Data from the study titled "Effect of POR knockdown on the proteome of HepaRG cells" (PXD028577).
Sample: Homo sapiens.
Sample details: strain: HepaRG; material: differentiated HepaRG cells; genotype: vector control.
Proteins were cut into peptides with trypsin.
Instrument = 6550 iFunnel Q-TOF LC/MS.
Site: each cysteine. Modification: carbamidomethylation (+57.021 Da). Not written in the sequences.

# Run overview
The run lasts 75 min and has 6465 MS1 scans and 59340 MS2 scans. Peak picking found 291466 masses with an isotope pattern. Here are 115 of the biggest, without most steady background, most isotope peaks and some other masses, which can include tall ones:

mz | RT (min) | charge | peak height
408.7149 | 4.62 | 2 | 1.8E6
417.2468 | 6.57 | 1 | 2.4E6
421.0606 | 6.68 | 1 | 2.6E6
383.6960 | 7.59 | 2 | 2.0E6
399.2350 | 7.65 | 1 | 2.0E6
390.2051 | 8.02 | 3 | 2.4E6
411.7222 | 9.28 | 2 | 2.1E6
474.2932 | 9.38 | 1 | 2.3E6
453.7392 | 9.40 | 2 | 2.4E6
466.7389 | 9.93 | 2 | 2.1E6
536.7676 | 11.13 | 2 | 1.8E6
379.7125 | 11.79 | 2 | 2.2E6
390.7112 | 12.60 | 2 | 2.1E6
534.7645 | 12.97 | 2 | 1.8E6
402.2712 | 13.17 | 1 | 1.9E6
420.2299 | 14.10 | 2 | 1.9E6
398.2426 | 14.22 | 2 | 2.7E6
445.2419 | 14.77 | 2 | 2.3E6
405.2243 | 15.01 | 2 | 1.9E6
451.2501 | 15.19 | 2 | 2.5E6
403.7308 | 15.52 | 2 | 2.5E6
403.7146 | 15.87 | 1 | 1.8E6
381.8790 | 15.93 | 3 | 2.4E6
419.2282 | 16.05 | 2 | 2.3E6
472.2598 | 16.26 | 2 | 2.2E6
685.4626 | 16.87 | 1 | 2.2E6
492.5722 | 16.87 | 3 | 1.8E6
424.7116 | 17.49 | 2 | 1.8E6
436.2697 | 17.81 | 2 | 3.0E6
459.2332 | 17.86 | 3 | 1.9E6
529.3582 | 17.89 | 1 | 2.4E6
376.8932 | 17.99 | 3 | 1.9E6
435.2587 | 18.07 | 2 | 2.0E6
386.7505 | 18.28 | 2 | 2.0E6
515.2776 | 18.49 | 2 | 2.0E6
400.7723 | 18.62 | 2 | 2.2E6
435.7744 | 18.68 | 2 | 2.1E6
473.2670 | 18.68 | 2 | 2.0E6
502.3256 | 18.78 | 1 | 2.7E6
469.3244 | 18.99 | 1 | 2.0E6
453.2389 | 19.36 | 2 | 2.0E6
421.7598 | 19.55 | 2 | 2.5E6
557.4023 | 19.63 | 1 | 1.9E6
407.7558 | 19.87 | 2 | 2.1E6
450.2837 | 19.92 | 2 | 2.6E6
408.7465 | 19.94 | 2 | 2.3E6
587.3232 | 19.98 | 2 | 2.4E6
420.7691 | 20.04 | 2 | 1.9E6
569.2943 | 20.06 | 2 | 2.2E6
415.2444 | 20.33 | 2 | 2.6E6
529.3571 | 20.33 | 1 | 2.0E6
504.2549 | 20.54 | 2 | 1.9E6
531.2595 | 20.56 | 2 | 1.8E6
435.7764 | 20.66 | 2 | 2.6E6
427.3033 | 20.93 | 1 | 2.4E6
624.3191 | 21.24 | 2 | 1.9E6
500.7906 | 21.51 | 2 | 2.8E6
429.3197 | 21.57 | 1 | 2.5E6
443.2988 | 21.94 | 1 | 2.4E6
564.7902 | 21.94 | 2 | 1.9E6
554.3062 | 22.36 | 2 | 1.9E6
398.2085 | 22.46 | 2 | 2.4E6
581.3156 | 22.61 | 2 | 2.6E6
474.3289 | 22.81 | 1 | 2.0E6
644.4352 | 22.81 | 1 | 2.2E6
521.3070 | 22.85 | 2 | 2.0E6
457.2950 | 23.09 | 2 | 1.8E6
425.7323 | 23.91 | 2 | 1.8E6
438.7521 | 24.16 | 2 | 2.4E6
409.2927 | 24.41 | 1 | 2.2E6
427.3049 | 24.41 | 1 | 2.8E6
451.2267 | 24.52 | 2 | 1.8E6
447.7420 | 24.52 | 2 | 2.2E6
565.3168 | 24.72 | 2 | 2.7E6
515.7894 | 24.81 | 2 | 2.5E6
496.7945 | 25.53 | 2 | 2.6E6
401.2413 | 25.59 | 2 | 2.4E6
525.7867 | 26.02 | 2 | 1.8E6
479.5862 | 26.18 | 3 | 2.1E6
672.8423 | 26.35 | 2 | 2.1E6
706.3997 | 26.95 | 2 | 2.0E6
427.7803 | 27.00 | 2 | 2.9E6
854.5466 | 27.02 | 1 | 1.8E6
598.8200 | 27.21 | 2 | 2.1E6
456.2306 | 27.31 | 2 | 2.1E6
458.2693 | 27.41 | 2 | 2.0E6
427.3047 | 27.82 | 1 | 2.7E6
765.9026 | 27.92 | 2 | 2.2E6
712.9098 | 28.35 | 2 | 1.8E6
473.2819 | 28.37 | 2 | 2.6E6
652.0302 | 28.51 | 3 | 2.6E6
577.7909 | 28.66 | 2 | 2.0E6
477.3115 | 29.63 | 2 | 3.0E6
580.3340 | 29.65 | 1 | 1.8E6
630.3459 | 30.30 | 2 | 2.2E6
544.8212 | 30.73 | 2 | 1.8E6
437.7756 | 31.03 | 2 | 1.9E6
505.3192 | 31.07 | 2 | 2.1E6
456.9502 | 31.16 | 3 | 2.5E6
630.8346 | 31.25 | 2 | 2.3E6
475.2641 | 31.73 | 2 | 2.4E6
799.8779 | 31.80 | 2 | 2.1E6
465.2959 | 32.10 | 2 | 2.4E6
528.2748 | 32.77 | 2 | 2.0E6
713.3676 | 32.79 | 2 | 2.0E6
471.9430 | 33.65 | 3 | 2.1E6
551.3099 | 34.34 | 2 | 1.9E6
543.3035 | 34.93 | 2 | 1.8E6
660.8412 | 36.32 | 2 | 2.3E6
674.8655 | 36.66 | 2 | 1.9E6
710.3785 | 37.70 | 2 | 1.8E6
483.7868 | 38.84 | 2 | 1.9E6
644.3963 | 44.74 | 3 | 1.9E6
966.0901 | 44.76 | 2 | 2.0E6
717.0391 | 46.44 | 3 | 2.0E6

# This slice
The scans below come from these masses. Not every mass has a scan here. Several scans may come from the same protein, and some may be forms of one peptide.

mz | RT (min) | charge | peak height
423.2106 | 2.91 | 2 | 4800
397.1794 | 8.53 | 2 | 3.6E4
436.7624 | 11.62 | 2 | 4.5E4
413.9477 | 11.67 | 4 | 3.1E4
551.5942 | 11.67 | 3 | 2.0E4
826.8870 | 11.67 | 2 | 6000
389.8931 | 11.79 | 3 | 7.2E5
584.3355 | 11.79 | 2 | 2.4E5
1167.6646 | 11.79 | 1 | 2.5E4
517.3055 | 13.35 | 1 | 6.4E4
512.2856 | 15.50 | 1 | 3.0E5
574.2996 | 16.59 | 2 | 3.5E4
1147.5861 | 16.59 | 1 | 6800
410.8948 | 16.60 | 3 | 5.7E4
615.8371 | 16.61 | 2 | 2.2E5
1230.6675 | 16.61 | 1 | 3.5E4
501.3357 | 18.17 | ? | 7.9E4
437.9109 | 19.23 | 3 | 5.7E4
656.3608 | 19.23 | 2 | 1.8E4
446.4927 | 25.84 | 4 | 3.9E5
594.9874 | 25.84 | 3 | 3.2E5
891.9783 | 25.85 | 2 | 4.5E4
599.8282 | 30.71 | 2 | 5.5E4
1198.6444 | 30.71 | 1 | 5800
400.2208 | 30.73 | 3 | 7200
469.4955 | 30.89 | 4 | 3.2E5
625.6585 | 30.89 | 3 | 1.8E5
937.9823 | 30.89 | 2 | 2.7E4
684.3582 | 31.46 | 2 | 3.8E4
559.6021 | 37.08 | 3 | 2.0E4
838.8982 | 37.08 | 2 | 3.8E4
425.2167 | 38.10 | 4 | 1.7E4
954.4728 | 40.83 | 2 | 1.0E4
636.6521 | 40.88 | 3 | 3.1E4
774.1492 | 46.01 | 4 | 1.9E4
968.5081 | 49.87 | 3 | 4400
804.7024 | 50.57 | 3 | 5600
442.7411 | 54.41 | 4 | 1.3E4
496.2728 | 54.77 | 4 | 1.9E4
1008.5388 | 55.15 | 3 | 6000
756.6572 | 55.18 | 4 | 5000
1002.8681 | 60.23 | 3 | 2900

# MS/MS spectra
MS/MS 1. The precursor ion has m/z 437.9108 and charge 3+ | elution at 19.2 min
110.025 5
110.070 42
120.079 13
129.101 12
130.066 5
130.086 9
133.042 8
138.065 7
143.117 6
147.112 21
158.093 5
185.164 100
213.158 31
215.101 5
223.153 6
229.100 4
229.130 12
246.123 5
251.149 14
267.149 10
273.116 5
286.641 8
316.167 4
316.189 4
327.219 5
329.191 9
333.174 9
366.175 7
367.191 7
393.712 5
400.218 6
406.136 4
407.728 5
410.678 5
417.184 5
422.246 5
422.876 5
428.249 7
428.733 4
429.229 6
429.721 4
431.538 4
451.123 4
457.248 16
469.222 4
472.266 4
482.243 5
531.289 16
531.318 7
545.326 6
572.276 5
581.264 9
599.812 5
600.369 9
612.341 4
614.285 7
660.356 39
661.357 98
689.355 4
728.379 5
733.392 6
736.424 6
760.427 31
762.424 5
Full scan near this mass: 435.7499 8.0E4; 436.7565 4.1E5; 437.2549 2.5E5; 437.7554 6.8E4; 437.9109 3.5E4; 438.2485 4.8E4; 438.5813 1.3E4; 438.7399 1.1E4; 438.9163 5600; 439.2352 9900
Assigned peaks:
- 110.070: imm. H
- 120.079: imm. F
- 158.093: y1-NH3
- 223.153: a2
- 229.130: y4(2+)
- 251.149: b2
- 286.641: y5(2+)
- 457.248: y4
- 531.289: y9(2+)
- 572.276: y5
- 599.812: y10(2+)
- 612.341: b5
Top candidate: LHFTIKDPANR
How sure: 0.99
Alternative assignments: none
From: Lysosomal alpha-glucosidase (GAA, P10253)

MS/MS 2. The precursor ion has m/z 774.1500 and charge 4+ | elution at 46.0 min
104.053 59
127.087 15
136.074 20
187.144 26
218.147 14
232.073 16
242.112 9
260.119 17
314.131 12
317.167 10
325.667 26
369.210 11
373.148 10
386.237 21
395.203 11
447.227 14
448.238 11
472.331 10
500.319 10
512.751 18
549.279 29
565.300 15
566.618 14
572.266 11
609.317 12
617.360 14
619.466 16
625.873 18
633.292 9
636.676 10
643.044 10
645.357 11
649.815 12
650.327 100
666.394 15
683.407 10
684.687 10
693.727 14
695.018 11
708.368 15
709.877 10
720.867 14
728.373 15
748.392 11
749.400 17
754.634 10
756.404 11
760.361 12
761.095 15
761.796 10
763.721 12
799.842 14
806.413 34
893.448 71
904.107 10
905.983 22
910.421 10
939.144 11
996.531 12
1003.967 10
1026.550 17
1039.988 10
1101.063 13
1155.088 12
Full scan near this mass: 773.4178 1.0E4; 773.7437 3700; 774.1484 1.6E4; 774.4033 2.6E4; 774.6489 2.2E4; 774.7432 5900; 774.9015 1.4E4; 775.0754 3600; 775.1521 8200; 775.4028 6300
Assigned peaks:
- 104.053: imm. M
- 136.074: imm. Y
- 325.667: y5(2+)
- 369.210: b3-NH3
- 386.237: b3
- 395.203: y7-NH3(2+)
- 447.227: y8(2+)
- 448.238: y3
- 512.751: y9(2+)
- 549.279: y4
- 633.292: y5-NH3
- 650.327: y5
- 683.407: b6-H2O
- 748.392: y14(2+)
- 749.400: y6
- 806.413: y7
- 893.448: y8
- 905.983: b16(2+)
- 1026.550: b19-H2O(2+)
- 1101.063: b20(2+)
Top candidate: [Carbamyl]-TLKLTTPTYGDLNHLVSATMSGVTTCLR
How sure: 0.25
Alternative assignments: TLK[Carbamyl]LTTPTYGDLNHLVSATMSGVTTCLR (0.15); other (0.60)
Same sequence; the site is what is uncertain.
From: Tubulin beta chain (TUBB, P07437) (or a close relative), if the peptide is right

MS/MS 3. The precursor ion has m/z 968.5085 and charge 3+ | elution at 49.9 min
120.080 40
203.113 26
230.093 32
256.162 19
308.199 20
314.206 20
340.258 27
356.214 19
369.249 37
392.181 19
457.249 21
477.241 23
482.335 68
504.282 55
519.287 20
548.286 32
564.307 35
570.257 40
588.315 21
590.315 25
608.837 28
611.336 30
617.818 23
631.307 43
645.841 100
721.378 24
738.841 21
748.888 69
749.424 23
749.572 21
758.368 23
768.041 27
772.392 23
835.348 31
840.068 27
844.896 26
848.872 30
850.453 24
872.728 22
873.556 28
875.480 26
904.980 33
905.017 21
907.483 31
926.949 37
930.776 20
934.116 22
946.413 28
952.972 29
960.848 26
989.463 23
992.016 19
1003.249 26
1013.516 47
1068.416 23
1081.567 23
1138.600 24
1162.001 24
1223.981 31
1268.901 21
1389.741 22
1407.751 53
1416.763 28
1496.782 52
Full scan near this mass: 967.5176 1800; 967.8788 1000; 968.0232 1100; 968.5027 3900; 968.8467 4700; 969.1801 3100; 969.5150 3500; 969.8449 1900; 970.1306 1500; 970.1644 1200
Assigned peaks: nothing assigned
Top candidate: no reliable match

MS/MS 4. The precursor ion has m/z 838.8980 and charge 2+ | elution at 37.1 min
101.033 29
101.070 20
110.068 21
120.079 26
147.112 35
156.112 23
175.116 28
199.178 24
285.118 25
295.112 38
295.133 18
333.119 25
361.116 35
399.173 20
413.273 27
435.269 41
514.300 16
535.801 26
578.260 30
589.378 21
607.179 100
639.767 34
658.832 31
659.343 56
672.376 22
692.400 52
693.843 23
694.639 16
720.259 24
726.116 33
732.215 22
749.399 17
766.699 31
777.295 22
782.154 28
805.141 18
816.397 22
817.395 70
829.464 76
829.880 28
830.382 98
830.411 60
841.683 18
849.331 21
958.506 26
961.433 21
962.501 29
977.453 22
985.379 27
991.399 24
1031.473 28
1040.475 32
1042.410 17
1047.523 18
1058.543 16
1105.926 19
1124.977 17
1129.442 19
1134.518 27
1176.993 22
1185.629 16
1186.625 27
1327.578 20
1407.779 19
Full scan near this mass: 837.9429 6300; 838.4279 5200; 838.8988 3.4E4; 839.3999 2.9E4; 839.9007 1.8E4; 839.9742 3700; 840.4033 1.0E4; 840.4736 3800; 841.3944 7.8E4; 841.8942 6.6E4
Assigned peaks:
- 101.033: b1
- 101.070: imm. Q
- 110.068: imm. H
- 120.079: imm. F
- 175.116: y1
- 333.119: a3
- 361.116: b3
- 435.269: y3
- 535.801: y9(2+)
- 607.179: b5
- 658.832: y11(2+)
- 692.400: y6
- 720.259: b6
- 829.464: y7
- 829.880: parent-H2O(2+)
- 830.382: parent-NH3(2+)
- 985.379: b8
- 1042.410: b9
- 1129.442: b10
- 1185.629: y10
Top candidate: [Carbamyl]-GEMMDLQHGSLFLR
How sure: 0.85
Alternative assignments: other (0.15)
From: L-lactate dehydrogenase A chain (LDHA, P00338)

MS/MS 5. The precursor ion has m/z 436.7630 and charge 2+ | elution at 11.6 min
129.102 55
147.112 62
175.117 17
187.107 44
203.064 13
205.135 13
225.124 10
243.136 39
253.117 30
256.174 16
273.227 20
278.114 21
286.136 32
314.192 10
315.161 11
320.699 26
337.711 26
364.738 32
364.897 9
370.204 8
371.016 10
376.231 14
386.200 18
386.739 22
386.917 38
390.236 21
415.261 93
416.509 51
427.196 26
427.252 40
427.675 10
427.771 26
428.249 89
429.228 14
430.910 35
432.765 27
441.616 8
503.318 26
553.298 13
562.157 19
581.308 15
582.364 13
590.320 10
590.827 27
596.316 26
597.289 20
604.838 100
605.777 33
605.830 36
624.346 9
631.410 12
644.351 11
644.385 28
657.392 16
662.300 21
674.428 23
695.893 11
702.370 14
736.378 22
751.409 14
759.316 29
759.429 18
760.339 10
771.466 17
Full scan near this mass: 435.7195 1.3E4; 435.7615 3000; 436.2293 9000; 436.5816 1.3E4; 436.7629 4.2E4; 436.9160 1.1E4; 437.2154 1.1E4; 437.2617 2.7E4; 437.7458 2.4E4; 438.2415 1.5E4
Assigned peaks:
- 129.102: y1-H2O
- 147.112: y1
- 187.107: y2-NH3
- 337.711: y6(2+)
- 370.204: b3
- 390.236: y4
- 428.249: parent-NH3(2+)
- 503.318: y5
- 582.364: b5
- 657.392: y6-NH3
- 674.428: y6
- 771.466: y7
Top candidate: TPK[Carbamyl]IVSGK
How sure: 0.60
Alternative assignments: [Carbamyl]-TPKIVSGK (0.25); other (0.15)
Same sequence; the site is what is uncertain.
From: L-lactate dehydrogenase A chain (LDHA, P00338)

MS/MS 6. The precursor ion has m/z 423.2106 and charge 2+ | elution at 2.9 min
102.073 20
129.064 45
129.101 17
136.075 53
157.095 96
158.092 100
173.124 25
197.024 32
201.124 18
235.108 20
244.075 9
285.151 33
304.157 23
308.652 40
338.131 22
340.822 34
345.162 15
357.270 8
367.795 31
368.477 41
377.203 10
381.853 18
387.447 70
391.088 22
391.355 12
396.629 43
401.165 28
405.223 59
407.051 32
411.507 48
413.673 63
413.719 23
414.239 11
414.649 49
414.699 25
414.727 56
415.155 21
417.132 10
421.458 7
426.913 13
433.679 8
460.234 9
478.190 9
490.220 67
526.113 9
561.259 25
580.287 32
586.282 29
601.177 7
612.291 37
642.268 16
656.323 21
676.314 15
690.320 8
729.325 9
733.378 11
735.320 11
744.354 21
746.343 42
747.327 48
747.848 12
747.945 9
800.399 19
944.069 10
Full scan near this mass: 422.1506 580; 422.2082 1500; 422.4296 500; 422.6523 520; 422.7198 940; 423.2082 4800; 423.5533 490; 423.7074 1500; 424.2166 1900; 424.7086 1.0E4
Assigned peaks:
- 129.101: a2
- 157.095: b2
- 158.092: y1-NH3
- 285.151: b3
- 304.157: y2
- 345.162: y6(2+)
- 414.699: parent-NH3(2+)
- 490.220: y4
- 561.259: y5
- 729.325: y7-NH3
- 746.343: y7
Top candidate: VGQADAER
How sure: 0.99
Alternative assignments: none
From: Kinesin-like protein KIF1B (KIF1B, O60333)

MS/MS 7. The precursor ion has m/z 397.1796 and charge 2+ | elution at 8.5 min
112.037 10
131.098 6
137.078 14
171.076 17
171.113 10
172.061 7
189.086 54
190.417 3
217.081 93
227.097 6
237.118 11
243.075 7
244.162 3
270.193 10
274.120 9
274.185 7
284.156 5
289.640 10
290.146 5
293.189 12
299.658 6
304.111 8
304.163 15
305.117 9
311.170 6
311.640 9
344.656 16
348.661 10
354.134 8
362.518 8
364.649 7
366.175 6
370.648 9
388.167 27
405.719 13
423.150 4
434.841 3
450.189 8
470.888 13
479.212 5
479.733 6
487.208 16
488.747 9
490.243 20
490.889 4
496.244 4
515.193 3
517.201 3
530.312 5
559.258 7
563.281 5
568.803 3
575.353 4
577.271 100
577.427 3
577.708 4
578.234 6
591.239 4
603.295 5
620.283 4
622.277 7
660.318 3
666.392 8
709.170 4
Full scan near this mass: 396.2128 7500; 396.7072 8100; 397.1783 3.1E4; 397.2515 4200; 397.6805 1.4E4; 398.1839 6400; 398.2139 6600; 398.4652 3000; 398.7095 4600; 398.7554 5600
Assigned peaks:
- 189.086: a2
- 217.081: b2
- 304.111: b3
- 344.656: y6-H2O(2+)
- 388.167: parent-H2O(2+)
- 490.243: y4
- 559.258: y5-H2O
- 577.271: y5
Top candidate: SESSNNR
How sure: 0.30
Alternative assignments: other (0.70)
From: Trinucleotide repeat-containing gene 6A protein (TNRC6A, Q8NDV7), if the peptide is right

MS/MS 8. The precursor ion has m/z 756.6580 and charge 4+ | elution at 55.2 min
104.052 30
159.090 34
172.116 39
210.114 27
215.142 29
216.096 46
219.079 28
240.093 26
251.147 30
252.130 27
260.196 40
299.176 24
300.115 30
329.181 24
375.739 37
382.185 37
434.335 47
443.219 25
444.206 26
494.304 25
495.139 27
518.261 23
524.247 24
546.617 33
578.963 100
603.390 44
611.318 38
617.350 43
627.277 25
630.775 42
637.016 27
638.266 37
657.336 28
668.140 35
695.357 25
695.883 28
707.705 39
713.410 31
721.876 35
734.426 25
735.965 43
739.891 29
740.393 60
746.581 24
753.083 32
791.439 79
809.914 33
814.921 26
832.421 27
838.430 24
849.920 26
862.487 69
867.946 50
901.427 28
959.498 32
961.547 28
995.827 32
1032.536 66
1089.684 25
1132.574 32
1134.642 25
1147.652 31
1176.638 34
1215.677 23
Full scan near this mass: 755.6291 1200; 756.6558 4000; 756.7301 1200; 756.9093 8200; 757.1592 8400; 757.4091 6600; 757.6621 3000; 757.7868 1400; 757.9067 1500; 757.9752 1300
Assigned peaks:
- 104.052: imm. M
- 159.090: imm. W
- 260.196: y2
- 329.181: internal LSQ
- 382.185: internal PFH
- 518.261: b9(2+)
- 603.390: y5
- 695.883: b12(2+)
- 734.426: y6
- 791.439: y7
- 832.421: b14(2+)
- 862.487: y8
- 867.946: b15(2+)
- 959.498: b17-NH3(2+)
- 961.547: y9
- 1134.642: y21-H2O(2+)
- 1176.638: y11
Top candidate: QEPFHVVTPLLESWALSQVAGMPVFLK
How sure: 0.90
Alternative assignments: none
From: Serine dehydratase-like (SDSL, Q96GA7)

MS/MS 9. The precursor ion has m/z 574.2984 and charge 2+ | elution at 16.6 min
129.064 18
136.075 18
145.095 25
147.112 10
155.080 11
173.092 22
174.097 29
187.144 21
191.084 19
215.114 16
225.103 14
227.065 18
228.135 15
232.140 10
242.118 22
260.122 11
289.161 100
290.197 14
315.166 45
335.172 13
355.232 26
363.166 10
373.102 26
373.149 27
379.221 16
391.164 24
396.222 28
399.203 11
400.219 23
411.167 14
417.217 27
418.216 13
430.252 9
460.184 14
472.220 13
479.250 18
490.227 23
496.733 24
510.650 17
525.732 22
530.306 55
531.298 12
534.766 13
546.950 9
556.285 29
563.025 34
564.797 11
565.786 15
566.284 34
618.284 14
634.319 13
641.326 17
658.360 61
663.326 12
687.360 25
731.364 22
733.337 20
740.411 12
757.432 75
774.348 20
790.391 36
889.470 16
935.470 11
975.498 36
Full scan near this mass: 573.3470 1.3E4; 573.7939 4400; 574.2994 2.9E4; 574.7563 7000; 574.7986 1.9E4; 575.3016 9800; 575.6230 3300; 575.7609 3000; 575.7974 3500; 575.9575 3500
Assigned peaks:
- 145.095: a2
- 155.080: b2-H2O
- 173.092: b2
- 215.114: y2-NH3
- 228.135: internal VQ
- 232.140: y2
- 242.118: b3-H2O
- 260.122: b3
- 289.161: y3
- 363.166: a4
- 373.149: b4-H2O
- 379.221: y7(2+)
- 391.164: b4
- 417.217: y4
- 472.220: b5-H2O
- 479.250: y9-H2O(2+)
- 490.227: b5
- 530.306: y5
- 565.786: parent-NH3(2+)
- 618.284: b6
- 641.326: y6-NH3
- 658.360: y6
- 731.364: b7
- 740.411: y7-NH3
- 757.432: y7
- 975.498: y9
Top candidate: ATSMVQLQGGR
How sure: 0.99
Alternative assignments: none
From: Inactive C-alpha-formylglycine-generating enzyme 2 (SUMF2, Q8NBJ7)

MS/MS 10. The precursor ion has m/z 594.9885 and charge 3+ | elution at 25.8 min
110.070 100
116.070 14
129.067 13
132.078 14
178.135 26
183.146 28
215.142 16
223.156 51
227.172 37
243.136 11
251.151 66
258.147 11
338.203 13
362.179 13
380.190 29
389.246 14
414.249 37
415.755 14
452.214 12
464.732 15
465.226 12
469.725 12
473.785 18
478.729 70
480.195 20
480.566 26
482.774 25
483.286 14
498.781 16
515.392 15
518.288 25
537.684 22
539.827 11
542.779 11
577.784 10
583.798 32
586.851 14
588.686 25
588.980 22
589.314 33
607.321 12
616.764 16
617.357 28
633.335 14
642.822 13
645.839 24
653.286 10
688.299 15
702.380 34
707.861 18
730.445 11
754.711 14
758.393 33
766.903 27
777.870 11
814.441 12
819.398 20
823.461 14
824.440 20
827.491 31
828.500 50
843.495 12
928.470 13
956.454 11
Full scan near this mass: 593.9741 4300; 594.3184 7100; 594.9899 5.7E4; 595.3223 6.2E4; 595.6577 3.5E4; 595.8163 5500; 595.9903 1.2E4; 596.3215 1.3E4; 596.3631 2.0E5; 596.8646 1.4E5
Assigned peaks:
- 110.070: imm. H
- 223.156: a2
- 251.151: b2
- 362.179: b3-H2O
- 380.190: b3
- 389.246: y3
- 414.249: y7(2+)
- 469.725: b8-H2O(2+)
- 478.729: b8(2+)
- 482.774: y8(2+)
- 518.288: y4
- 583.798: b10(2+)
- 588.980: parent-H2O(3+)
- 589.314: parent-NH3(3+)
- 607.321: b5
- 617.357: y5
- 633.335: b11(2+)
- 645.839: y11(2+)
- 702.380: y12(2+)
- 730.445: y6
- 758.393: y13-NH3(2+)
- 766.903: y13(2+)
- 814.441: y14-H2O(2+)
- 819.398: b7
- 827.491: y7
- 956.454: b8
Top candidate: HLEINPDHPIVETLR
How sure: 0.99
Alternative assignments: none
From: Heat shock protein HSP 90-beta (HSP90AB1, P08238)

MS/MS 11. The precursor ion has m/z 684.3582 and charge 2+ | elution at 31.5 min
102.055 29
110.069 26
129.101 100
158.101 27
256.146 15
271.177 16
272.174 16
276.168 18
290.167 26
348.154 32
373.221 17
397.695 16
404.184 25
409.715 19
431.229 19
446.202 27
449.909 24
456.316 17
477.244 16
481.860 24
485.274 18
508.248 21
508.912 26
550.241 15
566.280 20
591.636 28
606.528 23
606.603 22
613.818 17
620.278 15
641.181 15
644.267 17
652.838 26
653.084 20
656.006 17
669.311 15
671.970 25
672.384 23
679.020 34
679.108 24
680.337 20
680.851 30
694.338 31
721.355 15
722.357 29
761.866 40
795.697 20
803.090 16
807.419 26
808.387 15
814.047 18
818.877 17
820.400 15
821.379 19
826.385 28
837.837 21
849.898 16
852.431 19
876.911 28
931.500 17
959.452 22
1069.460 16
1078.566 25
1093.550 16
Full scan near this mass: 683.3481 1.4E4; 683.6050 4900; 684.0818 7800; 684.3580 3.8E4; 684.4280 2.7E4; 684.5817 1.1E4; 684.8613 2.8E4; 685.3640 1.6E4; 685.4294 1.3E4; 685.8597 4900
Assigned peaks:
- 272.174: y2
- 276.168: b2
- 620.278: y5-NH3
- 694.338: y6
- 807.419: y7
Top candidate: KFDGILGMAYPR
How sure: 0.65
Alternative assignments: other (0.35)
From: Cathepsin D (CTSD, P07339), if the peptide is right

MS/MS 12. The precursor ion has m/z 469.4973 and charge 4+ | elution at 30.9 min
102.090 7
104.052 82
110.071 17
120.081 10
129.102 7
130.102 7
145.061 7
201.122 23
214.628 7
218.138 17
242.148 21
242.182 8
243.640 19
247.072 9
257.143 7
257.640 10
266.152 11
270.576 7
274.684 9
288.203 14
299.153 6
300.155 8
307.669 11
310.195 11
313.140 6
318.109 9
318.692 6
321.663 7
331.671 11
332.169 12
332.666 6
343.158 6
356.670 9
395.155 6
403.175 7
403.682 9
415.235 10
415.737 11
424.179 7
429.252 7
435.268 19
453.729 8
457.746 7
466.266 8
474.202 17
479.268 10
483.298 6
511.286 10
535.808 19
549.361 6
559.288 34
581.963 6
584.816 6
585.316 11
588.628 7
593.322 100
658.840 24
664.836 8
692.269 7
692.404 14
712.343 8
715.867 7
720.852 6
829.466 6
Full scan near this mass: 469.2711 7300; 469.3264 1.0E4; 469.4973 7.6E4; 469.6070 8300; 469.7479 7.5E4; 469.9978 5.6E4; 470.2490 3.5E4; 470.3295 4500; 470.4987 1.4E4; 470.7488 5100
Compared with scan 4, this peptide measures about 198.18 Da heavier. The peaks in common include scan 4's y3, y6, y7, y9(2+) and y11(2+). Moved by the same mass: that scan's b3 to 559.288 (b5 here).
Assigned peaks:
- 104.052: imm. M
- 110.071: imm. H
- 120.081: imm. F
- 145.061: internal GS
- 201.122: internal SL
- 214.628: b4(2+)
- 218.138: y3(2+)
- 242.148: internal LQ
- 242.182: b2
- 247.072: internal MD
- 274.684: y4(2+)
- 288.203: y2
- 318.109: internal GEM
- 403.175: b7(2+)
- 415.235: y7(2+)
- 435.268: y3
- 479.268: y8(2+)
- 535.808: y9(2+)
- 559.288: b5
- 584.816: y10-NH3(2+)
- 593.322: y10(2+)
- 658.840: y11(2+)
- 692.404: y6
- 712.343: b13-NH3(2+)
- 720.852: b13(2+)
- 829.466: y7
Top candidate: LKGEMMDLQHGSLFLR
How sure: 0.99
Alternative assignments: none
From: L-lactate dehydrogenase A chain (LDHA, P00338)

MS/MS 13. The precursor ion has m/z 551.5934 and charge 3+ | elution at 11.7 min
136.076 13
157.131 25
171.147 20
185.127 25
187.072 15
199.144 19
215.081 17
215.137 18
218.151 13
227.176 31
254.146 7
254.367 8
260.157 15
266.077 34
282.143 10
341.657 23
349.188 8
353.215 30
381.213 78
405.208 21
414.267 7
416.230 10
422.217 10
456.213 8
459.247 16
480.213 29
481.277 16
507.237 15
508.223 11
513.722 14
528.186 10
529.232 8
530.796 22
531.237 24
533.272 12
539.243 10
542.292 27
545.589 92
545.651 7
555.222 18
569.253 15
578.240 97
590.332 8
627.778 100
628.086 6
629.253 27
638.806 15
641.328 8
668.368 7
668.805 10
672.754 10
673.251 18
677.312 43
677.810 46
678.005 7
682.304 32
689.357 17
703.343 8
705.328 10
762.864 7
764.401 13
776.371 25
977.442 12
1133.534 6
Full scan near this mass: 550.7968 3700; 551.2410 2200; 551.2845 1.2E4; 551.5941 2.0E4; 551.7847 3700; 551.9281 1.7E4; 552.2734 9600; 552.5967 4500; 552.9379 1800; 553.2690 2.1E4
Assigned peaks:
- 187.072: b2
- 218.151: y2
- 282.143: b3-H2O
- 349.188: y3
- 381.213: b4-H2O
- 513.722: y9(2+)
- 545.589: parent-H2O(3+)
- 578.240: y10(2+)
- 627.778: y11(2+)
- 668.805: y12-NH3(2+)
- 677.312: y12(2+)
- 677.810: y12(2+)+i
Top candidate: EGIVVESNHDSHMAK
How sure: 0.99
Alternative assignments: none
From: Na(+)/H(+) exchange regulatory cofactor NHE-RF3 (PDZK1, Q5T2W1)

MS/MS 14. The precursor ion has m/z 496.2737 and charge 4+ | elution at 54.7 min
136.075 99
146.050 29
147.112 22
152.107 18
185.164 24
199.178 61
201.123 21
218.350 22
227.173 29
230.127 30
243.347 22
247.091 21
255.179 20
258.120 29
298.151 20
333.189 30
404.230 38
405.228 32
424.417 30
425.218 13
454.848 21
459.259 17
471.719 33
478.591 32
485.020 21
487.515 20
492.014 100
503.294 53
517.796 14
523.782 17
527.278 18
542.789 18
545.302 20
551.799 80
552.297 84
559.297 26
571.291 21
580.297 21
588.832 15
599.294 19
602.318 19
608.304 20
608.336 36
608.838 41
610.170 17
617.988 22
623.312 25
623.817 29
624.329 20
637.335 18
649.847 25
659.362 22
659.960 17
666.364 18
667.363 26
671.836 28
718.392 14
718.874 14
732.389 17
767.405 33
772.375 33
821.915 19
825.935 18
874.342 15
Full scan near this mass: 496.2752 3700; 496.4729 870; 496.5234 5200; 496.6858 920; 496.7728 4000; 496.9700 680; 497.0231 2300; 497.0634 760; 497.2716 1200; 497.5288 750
Assigned peaks:
- 136.075: imm. Y
- 147.112: y1
- 199.178: a2
- 227.173: b2
- 333.189: y2
- 404.230: y3
- 492.014: parent-NH3(4+)
- 503.294: y4
- 623.312: y10(2+)
- 623.817: y10(2+)+i
- 666.364: y5
- 671.836: y11(2+)
- 767.405: y6
- 772.375: y13(2+)
- 821.915: y14(2+)
Top candidate: LLIVSNPVDILTYVAWK with a potassium ion in place of a proton (+37.956 Da); the site is not settled
How sure: 0.80
Alternative assignments: LIIVSNPVDILTYVAWK, carrying a potassium ion in place of a proton (+37.956 Da) at an undetermined site (0.10)
Mass alone cannot separate the I and L versions.
From: L-lactate dehydrogenase A chain (LDHA, P00338) (or a close relative)

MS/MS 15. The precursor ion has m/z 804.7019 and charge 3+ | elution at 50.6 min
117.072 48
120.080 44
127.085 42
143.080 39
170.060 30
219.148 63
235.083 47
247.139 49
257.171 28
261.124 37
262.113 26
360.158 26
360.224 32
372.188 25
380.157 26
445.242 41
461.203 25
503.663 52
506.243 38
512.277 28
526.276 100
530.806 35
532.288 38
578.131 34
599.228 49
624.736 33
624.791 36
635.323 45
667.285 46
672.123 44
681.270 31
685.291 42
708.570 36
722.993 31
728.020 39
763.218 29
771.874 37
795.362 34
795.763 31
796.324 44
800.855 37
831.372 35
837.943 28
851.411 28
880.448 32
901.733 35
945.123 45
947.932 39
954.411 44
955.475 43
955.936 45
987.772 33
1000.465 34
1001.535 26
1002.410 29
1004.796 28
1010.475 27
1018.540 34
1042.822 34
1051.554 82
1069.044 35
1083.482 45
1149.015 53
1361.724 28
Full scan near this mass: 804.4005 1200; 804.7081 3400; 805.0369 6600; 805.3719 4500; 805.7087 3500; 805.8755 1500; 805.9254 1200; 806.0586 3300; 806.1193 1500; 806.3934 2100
Assigned peaks:
- 120.080: imm. F
- 219.148: a2
- 360.224: b3
- 526.276: y8(2+)
- 532.288: y4-NH3
- 1051.554: y8
- 1083.482: y17(2+)
Top candidate: VFIMDSCDELIPEYLNFIR with a calcium ion in place of two protons (+37.947 Da) (unlocalised)
How sure: 0.40
Alternative assignments: other (0.60)
From: Heat shock protein HSP 90-beta (HSP90AB1, P08238), if the peptide is right

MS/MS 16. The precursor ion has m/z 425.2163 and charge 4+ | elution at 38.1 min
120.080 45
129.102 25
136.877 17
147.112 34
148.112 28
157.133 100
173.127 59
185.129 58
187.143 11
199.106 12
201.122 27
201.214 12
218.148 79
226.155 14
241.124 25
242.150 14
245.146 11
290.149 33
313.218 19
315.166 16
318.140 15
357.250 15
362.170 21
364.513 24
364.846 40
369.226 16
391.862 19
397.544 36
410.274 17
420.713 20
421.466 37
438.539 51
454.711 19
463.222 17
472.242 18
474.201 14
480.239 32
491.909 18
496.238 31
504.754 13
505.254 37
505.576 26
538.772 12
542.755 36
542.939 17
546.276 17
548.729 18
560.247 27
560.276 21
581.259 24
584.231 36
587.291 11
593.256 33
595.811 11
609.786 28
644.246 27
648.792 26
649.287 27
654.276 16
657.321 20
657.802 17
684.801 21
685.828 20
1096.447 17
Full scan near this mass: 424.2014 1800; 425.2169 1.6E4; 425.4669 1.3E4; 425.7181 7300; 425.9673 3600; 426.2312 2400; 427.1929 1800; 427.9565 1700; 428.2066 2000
Assigned peaks:
- 120.080: imm. F
- 129.102: y1-H2O
- 147.112: y1
- 157.133: a2
- 185.129: b2
- 201.122: y2-NH3
- 218.148: y2
- 315.166: y3-H2O
- 362.170: internal VFD
- 420.713: parent-H2O(4+)
- 463.222: y4-NH3
- 480.239: y4
- 648.792: y11-NH3(2+)
- 649.287: b6
- 657.321: y11(2+)
Top candidate: ALTVPELTQQVFDAK with a potassium ion in place of a proton (+37.956 Da); the site is not settled
How sure: 0.35
Alternative assignments: other (0.65)
From: Tubulin beta chain (TUBB, P07437), if the peptide is right

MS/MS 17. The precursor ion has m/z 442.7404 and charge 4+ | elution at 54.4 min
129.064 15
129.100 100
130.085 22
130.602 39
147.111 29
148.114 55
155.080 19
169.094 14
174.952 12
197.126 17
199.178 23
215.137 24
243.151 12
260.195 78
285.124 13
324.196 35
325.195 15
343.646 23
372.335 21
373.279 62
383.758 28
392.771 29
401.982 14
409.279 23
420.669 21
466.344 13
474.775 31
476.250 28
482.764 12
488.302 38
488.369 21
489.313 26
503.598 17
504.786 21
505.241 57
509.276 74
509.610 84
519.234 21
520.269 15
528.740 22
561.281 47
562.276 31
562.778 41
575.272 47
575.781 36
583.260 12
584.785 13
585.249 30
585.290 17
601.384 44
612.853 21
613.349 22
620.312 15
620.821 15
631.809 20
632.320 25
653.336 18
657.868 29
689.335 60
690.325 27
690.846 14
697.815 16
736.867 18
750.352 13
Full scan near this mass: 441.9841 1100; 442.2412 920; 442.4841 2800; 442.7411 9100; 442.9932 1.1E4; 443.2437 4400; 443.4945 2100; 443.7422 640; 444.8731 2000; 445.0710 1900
Assigned peaks: nothing assigned
Top candidate: none found

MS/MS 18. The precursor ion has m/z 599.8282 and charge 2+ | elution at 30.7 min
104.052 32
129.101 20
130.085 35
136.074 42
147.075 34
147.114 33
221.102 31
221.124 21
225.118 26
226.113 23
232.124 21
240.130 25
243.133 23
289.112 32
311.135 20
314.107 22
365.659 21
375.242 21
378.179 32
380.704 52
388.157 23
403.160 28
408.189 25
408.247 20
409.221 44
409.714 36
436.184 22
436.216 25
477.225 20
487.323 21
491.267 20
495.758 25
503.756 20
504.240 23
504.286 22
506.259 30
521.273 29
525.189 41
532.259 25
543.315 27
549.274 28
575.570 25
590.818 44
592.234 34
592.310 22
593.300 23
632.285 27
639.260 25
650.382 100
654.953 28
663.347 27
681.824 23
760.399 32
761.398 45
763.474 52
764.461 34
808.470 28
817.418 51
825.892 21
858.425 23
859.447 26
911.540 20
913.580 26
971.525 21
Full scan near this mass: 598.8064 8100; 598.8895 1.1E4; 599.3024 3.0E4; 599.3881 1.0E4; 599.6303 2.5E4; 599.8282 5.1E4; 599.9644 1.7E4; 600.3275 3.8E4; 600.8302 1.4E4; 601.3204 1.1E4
Assigned peaks:
- 130.085: y1-NH3
- 136.074: imm. Y
- 147.075: a2
- 147.114: y1
- 289.112: b3
- 408.189: a4
- 436.184: b4
- 487.323: y4
- 504.286: y8-NH3(2+)
- 521.273: a5
- 549.274: b5
- 590.818: parent-H2O(2+)
- 650.382: y5
- 763.474: y6
Top candidate: SSNFLYLQVK
How sure: 0.99
Alternative assignments: none
From: Protein HTATIP2 (HTATIP2, Q9BUP3)

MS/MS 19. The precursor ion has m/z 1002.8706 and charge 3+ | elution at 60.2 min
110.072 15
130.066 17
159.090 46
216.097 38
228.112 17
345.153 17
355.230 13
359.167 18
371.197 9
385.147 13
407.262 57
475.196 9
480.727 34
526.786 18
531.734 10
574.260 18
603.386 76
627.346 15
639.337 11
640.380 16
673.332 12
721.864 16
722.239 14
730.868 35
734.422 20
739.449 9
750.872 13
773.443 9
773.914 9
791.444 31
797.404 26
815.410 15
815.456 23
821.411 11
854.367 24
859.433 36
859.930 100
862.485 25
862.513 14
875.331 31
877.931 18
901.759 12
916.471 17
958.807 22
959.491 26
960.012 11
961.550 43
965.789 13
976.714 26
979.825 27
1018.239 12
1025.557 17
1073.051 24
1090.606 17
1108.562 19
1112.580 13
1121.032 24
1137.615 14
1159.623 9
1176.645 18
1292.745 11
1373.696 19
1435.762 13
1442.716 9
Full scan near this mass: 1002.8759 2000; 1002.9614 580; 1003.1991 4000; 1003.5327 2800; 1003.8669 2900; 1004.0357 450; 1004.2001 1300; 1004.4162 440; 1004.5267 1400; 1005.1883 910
Relative to scan 8, the neutral mass is about 17.01 Da lighter. Recurring here: that scan's y5, y6, y7, y8, y9 and y11. Moved by the same mass, divided by the ion's charge: that scan's b15(2+) to 859.433.
Assigned peaks:
- 110.072: imm. H
- 159.090: imm. W
- 345.153: internal SWA
- 407.262: y3
- 603.386: y5
- 721.864: b13-H2O(2+)
- 730.868: b13(2+)
- 734.422: y6
- 773.914: y14(2+)
- 791.444: y7
- 815.410: b14-NH3(2+)
- 859.433: b15(2+)
- 862.485: y8
- 959.491: b17(2+)
- 961.550: y9
- 1073.051: b19(2+)
- 1108.562: b20(2+)
- 1159.623: y11-NH3
- 1176.645: y11
- 1373.696: b12
- 1442.716: b13-H2O
Top candidate: [Gln->pyro-Glu]-QEPFHVVTPLLESWALSQVAGMPVFLK
How sure: 0.90
Alternative assignments: none
From: Serine dehydratase-like (SDSL, Q96GA7)

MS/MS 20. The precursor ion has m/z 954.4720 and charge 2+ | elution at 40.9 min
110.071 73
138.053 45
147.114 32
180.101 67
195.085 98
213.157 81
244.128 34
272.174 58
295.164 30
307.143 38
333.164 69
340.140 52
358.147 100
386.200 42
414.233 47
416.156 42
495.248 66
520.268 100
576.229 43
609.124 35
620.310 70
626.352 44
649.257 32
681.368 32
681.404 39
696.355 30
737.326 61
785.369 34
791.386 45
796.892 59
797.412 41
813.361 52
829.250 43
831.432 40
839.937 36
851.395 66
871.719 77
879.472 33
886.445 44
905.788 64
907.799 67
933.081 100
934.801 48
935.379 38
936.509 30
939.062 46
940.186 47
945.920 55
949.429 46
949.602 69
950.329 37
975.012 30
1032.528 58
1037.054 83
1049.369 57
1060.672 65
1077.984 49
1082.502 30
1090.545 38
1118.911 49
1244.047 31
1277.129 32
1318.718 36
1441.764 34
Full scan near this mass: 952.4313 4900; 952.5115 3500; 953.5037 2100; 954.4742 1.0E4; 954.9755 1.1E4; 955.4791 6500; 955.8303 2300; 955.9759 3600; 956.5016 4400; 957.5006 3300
Assigned peaks:
- 110.071: imm. H
- 147.114: y1
- 195.085: b2
- 307.143: y2
- 340.140: b3-H2O
- 358.147: b3
- 681.368: b6
- 737.326: y6
Top candidate: HGYPLIIYDVFPDACK
How sure: 0.90
Alternative assignments: none
From: 3-hydroxyisobutyrate dehydrogenase, mitochondrial (HIBADH, P31937)

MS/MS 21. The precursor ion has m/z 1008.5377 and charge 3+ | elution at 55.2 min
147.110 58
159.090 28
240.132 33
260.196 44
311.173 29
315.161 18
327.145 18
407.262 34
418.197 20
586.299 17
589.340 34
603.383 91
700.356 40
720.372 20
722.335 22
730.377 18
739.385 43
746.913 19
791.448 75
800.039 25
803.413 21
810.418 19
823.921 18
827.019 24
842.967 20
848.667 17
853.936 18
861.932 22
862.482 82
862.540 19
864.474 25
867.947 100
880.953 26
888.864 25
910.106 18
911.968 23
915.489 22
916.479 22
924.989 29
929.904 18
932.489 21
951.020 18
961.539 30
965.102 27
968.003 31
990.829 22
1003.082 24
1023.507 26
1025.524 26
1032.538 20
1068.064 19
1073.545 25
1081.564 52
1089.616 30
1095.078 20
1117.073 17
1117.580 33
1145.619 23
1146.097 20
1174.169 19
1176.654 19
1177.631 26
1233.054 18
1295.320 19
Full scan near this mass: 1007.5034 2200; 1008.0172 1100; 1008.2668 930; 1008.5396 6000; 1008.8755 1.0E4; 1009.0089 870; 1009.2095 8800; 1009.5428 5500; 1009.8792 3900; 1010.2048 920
Same neutral mass as scan 8, at another charge and at about the same time. Recurring here: scan 8's b15(2+), y2, y5, y7, y8, y9 and y11.
Assigned peaks:
- 147.110: y1
- 159.090: imm. W
- 260.196: y2
- 407.262: y3
- 603.383: y5
- 730.377: b13-H2O(2+)
- 739.385: b13(2+)
- 791.448: y7
- 823.921: b14-NH3(2+)
- 862.482: y8
- 867.947: b15(2+)
- 915.489: b16-H2O(2+)
- 961.539: y9
- 968.003: b17(2+)
- 1023.507: b18-NH3(2+)
- 1081.564: b19(2+)
- 1089.616: y10
- 1117.073: b20(2+)
- 1117.580: b20(2+)+i
- 1145.619: b21(2+)
- 1176.654: y11
Top candidate: QEPFHVVTPLLESWALSQVAGMPVFLK
How sure: 0.90
Alternative assignments: none
From: Serine dehydratase-like (SDSL, Q96GA7)

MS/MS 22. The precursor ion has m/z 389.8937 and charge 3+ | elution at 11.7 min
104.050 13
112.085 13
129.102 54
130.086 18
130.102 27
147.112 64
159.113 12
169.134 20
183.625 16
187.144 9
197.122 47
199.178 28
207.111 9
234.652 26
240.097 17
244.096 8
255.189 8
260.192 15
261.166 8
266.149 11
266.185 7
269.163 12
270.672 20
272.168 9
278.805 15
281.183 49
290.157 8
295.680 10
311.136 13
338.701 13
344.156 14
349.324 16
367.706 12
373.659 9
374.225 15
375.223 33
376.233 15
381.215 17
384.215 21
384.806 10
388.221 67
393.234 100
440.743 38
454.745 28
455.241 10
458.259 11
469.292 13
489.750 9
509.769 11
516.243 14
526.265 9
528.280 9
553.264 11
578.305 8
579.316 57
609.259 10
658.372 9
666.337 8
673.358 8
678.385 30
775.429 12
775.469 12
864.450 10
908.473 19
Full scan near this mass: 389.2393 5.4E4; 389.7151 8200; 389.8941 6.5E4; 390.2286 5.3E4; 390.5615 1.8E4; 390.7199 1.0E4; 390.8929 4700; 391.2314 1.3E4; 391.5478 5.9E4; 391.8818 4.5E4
Assigned peaks:
- 104.050: imm. M
- 112.085: imm. R-NH3
- 129.102: y1-H2O
- 130.086: y1-NH3
- 147.112: y1
- 197.122: b3(2+)
- 290.157: y5(2+)
- 338.701: b6(2+)
- 375.223: b3-H2O
- 384.215: parent-NH3(3+)
- 388.221: y7(2+)
- 393.234: b3
- 454.745: b8(2+)
- 516.243: internal PVSTM
- 579.316: y5
- 658.372: b6-H2O
- 678.385: y6
- 775.429: y7
- 908.473: b8
Top candidate: RVHPVSTMIK
How sure: 0.99
Alternative assignments: none
From: L-lactate dehydrogenase A chain (LDHA, P00338)

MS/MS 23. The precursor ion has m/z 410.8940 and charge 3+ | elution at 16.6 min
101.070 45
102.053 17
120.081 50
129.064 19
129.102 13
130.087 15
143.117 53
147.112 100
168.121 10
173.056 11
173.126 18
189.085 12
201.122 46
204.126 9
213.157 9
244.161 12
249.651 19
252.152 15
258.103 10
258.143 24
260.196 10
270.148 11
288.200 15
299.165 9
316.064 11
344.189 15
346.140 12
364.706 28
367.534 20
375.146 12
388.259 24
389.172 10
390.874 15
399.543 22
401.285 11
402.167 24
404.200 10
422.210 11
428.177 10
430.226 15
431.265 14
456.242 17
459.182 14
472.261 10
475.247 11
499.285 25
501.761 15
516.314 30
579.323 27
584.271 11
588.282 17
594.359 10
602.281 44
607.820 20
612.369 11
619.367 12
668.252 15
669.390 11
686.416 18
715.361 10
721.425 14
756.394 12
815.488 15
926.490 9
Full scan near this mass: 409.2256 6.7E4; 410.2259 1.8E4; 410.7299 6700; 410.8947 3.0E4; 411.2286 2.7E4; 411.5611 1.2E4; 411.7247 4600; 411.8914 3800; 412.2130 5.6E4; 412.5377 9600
Assigned peaks:
- 101.070: imm. Q
- 102.053: imm. E
- 129.102: y1-H2O
- 130.087: y1-NH3
- 147.112: y1
- 173.126: a2
- 201.122: b2
- 258.143: y2-NH3
- 270.148: b3-H2O
- 344.189: y10(3+)
- 388.259: y3
- 472.261: y9(2+)
- 499.285: y4-NH3
- 516.314: y4
- 584.271: b7-H2O
- 602.281: b7
- 612.369: y5-NH3
- 669.390: y6-NH3
- 686.416: y6
- 715.361: b8
- 926.490: y9-NH3
Top candidate: VTSEGAGLQLQK
How sure: 0.99
Alternative assignments: none
From: Lysosomal alpha-glucosidase (GAA, P10253)

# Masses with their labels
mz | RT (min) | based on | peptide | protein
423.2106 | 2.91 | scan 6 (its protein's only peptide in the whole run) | VGQADAER | KIF1B (rests on one peptide)
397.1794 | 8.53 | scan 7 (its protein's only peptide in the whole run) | SESSNNR (only a guess) | TNRC6A, if the peptide is right (rests on one peptide)
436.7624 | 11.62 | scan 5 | TPK[Carbamyl]IVSGK (site uncertain) | LDHA
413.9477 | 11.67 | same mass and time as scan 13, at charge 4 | EGIVVESNHDSHMAK | PDZK1
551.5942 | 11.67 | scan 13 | EGIVVESNHDSHMAK | PDZK1
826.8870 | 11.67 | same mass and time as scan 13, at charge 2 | EGIVVESNHDSHMAK | PDZK1
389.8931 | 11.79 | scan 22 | RVHPVSTMIK | LDHA
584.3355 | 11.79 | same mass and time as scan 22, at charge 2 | RVHPVSTMIK | LDHA
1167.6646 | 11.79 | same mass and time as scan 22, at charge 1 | RVHPVSTMIK | LDHA
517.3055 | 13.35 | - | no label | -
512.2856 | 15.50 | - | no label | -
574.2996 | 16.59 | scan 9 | ATSMVQLQGGR | SUMF2
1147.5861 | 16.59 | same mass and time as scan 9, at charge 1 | ATSMVQLQGGR | SUMF2
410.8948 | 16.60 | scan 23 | VTSEGAGLQLQK | GAA
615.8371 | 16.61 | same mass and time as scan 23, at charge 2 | VTSEGAGLQLQK | GAA
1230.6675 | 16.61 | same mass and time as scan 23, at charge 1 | VTSEGAGLQLQK | GAA
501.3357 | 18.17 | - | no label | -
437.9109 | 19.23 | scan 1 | LHFTIKDPANR | GAA
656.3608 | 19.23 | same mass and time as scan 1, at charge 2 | LHFTIKDPANR | GAA
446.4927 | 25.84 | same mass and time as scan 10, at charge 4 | HLEINPDHPIVETLR | HSP90AB1
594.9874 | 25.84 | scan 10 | HLEINPDHPIVETLR | HSP90AB1
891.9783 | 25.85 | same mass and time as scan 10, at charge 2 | HLEINPDHPIVETLR | HSP90AB1
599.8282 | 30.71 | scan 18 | SSNFLYLQVK | HTATIP2
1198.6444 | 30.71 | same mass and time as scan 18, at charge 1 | SSNFLYLQVK | HTATIP2
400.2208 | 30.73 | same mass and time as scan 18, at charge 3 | SSNFLYLQVK | HTATIP2
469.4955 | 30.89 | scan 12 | LKGEMMDLQHGSLFLR | LDHA
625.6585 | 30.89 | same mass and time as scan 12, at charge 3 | LKGEMMDLQHGSLFLR | LDHA
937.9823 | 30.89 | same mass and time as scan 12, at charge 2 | LKGEMMDLQHGSLFLR | LDHA
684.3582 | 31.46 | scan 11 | KFDGILGMAYPR (uncertain) | CTSD, if the peptide is right
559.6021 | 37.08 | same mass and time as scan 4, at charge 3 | [Carbamyl]-GEMMDLQHGSLFLR | LDHA
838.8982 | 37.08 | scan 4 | [Carbamyl]-GEMMDLQHGSLFLR | LDHA
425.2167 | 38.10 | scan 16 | ALTVPELTQQVFDAK and a potassium ion in place of a proton (+37.956 Da), position not fixed by the fragments (only a guess) | TUBB, if the peptide is right
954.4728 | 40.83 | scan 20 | HGYPLIIYDVFPDACK | HIBADH
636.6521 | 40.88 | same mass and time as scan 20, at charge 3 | HGYPLIIYDVFPDACK | HIBADH
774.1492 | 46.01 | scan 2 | [Carbamyl]-TLKLTTPTYGDLNHLVSATMSGVTTCLR (only a guess) | TUBB (or a close relative), if the peptide is right
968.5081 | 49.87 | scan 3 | no label | -
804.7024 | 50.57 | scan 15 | VFIMDSCDELIPEYLNFIR plus a calcium ion in place of two protons (+37.947 Da), site not determined (only a guess) | HSP90AB1, if the peptide is right
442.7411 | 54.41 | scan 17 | no label | -
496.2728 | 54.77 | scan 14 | LLIVSNPVDILTYVAWK with a potassium ion in place of a proton (+37.956 Da); the site is not settled (I or L uncertain) | LDHA (or a close relative)
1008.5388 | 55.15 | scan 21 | QEPFHVVTPLLESWALSQVAGMPVFLK | SDSL
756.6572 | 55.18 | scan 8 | QEPFHVVTPLLESWALSQVAGMPVFLK | SDSL
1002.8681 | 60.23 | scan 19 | [Gln->pyro-Glu]-QEPFHVVTPLLESWALSQVAGMPVFLK | SDSL

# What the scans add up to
- Scans 1 and 23: 2 peptides of Lysosomal alpha-glucosidase (GAA, P10253). These scans cover residues 179-189 and 892-903 of its 952 residues.
- Scans 4, 5, 12, 14 and 22: 5 peptides of L-lactate dehydrogenase A chain (LDHA, P00338). These scans cover residues 58-81, 133-149 and 269-278 of its 332 residues. 1 of the peptides could also come from a close relative.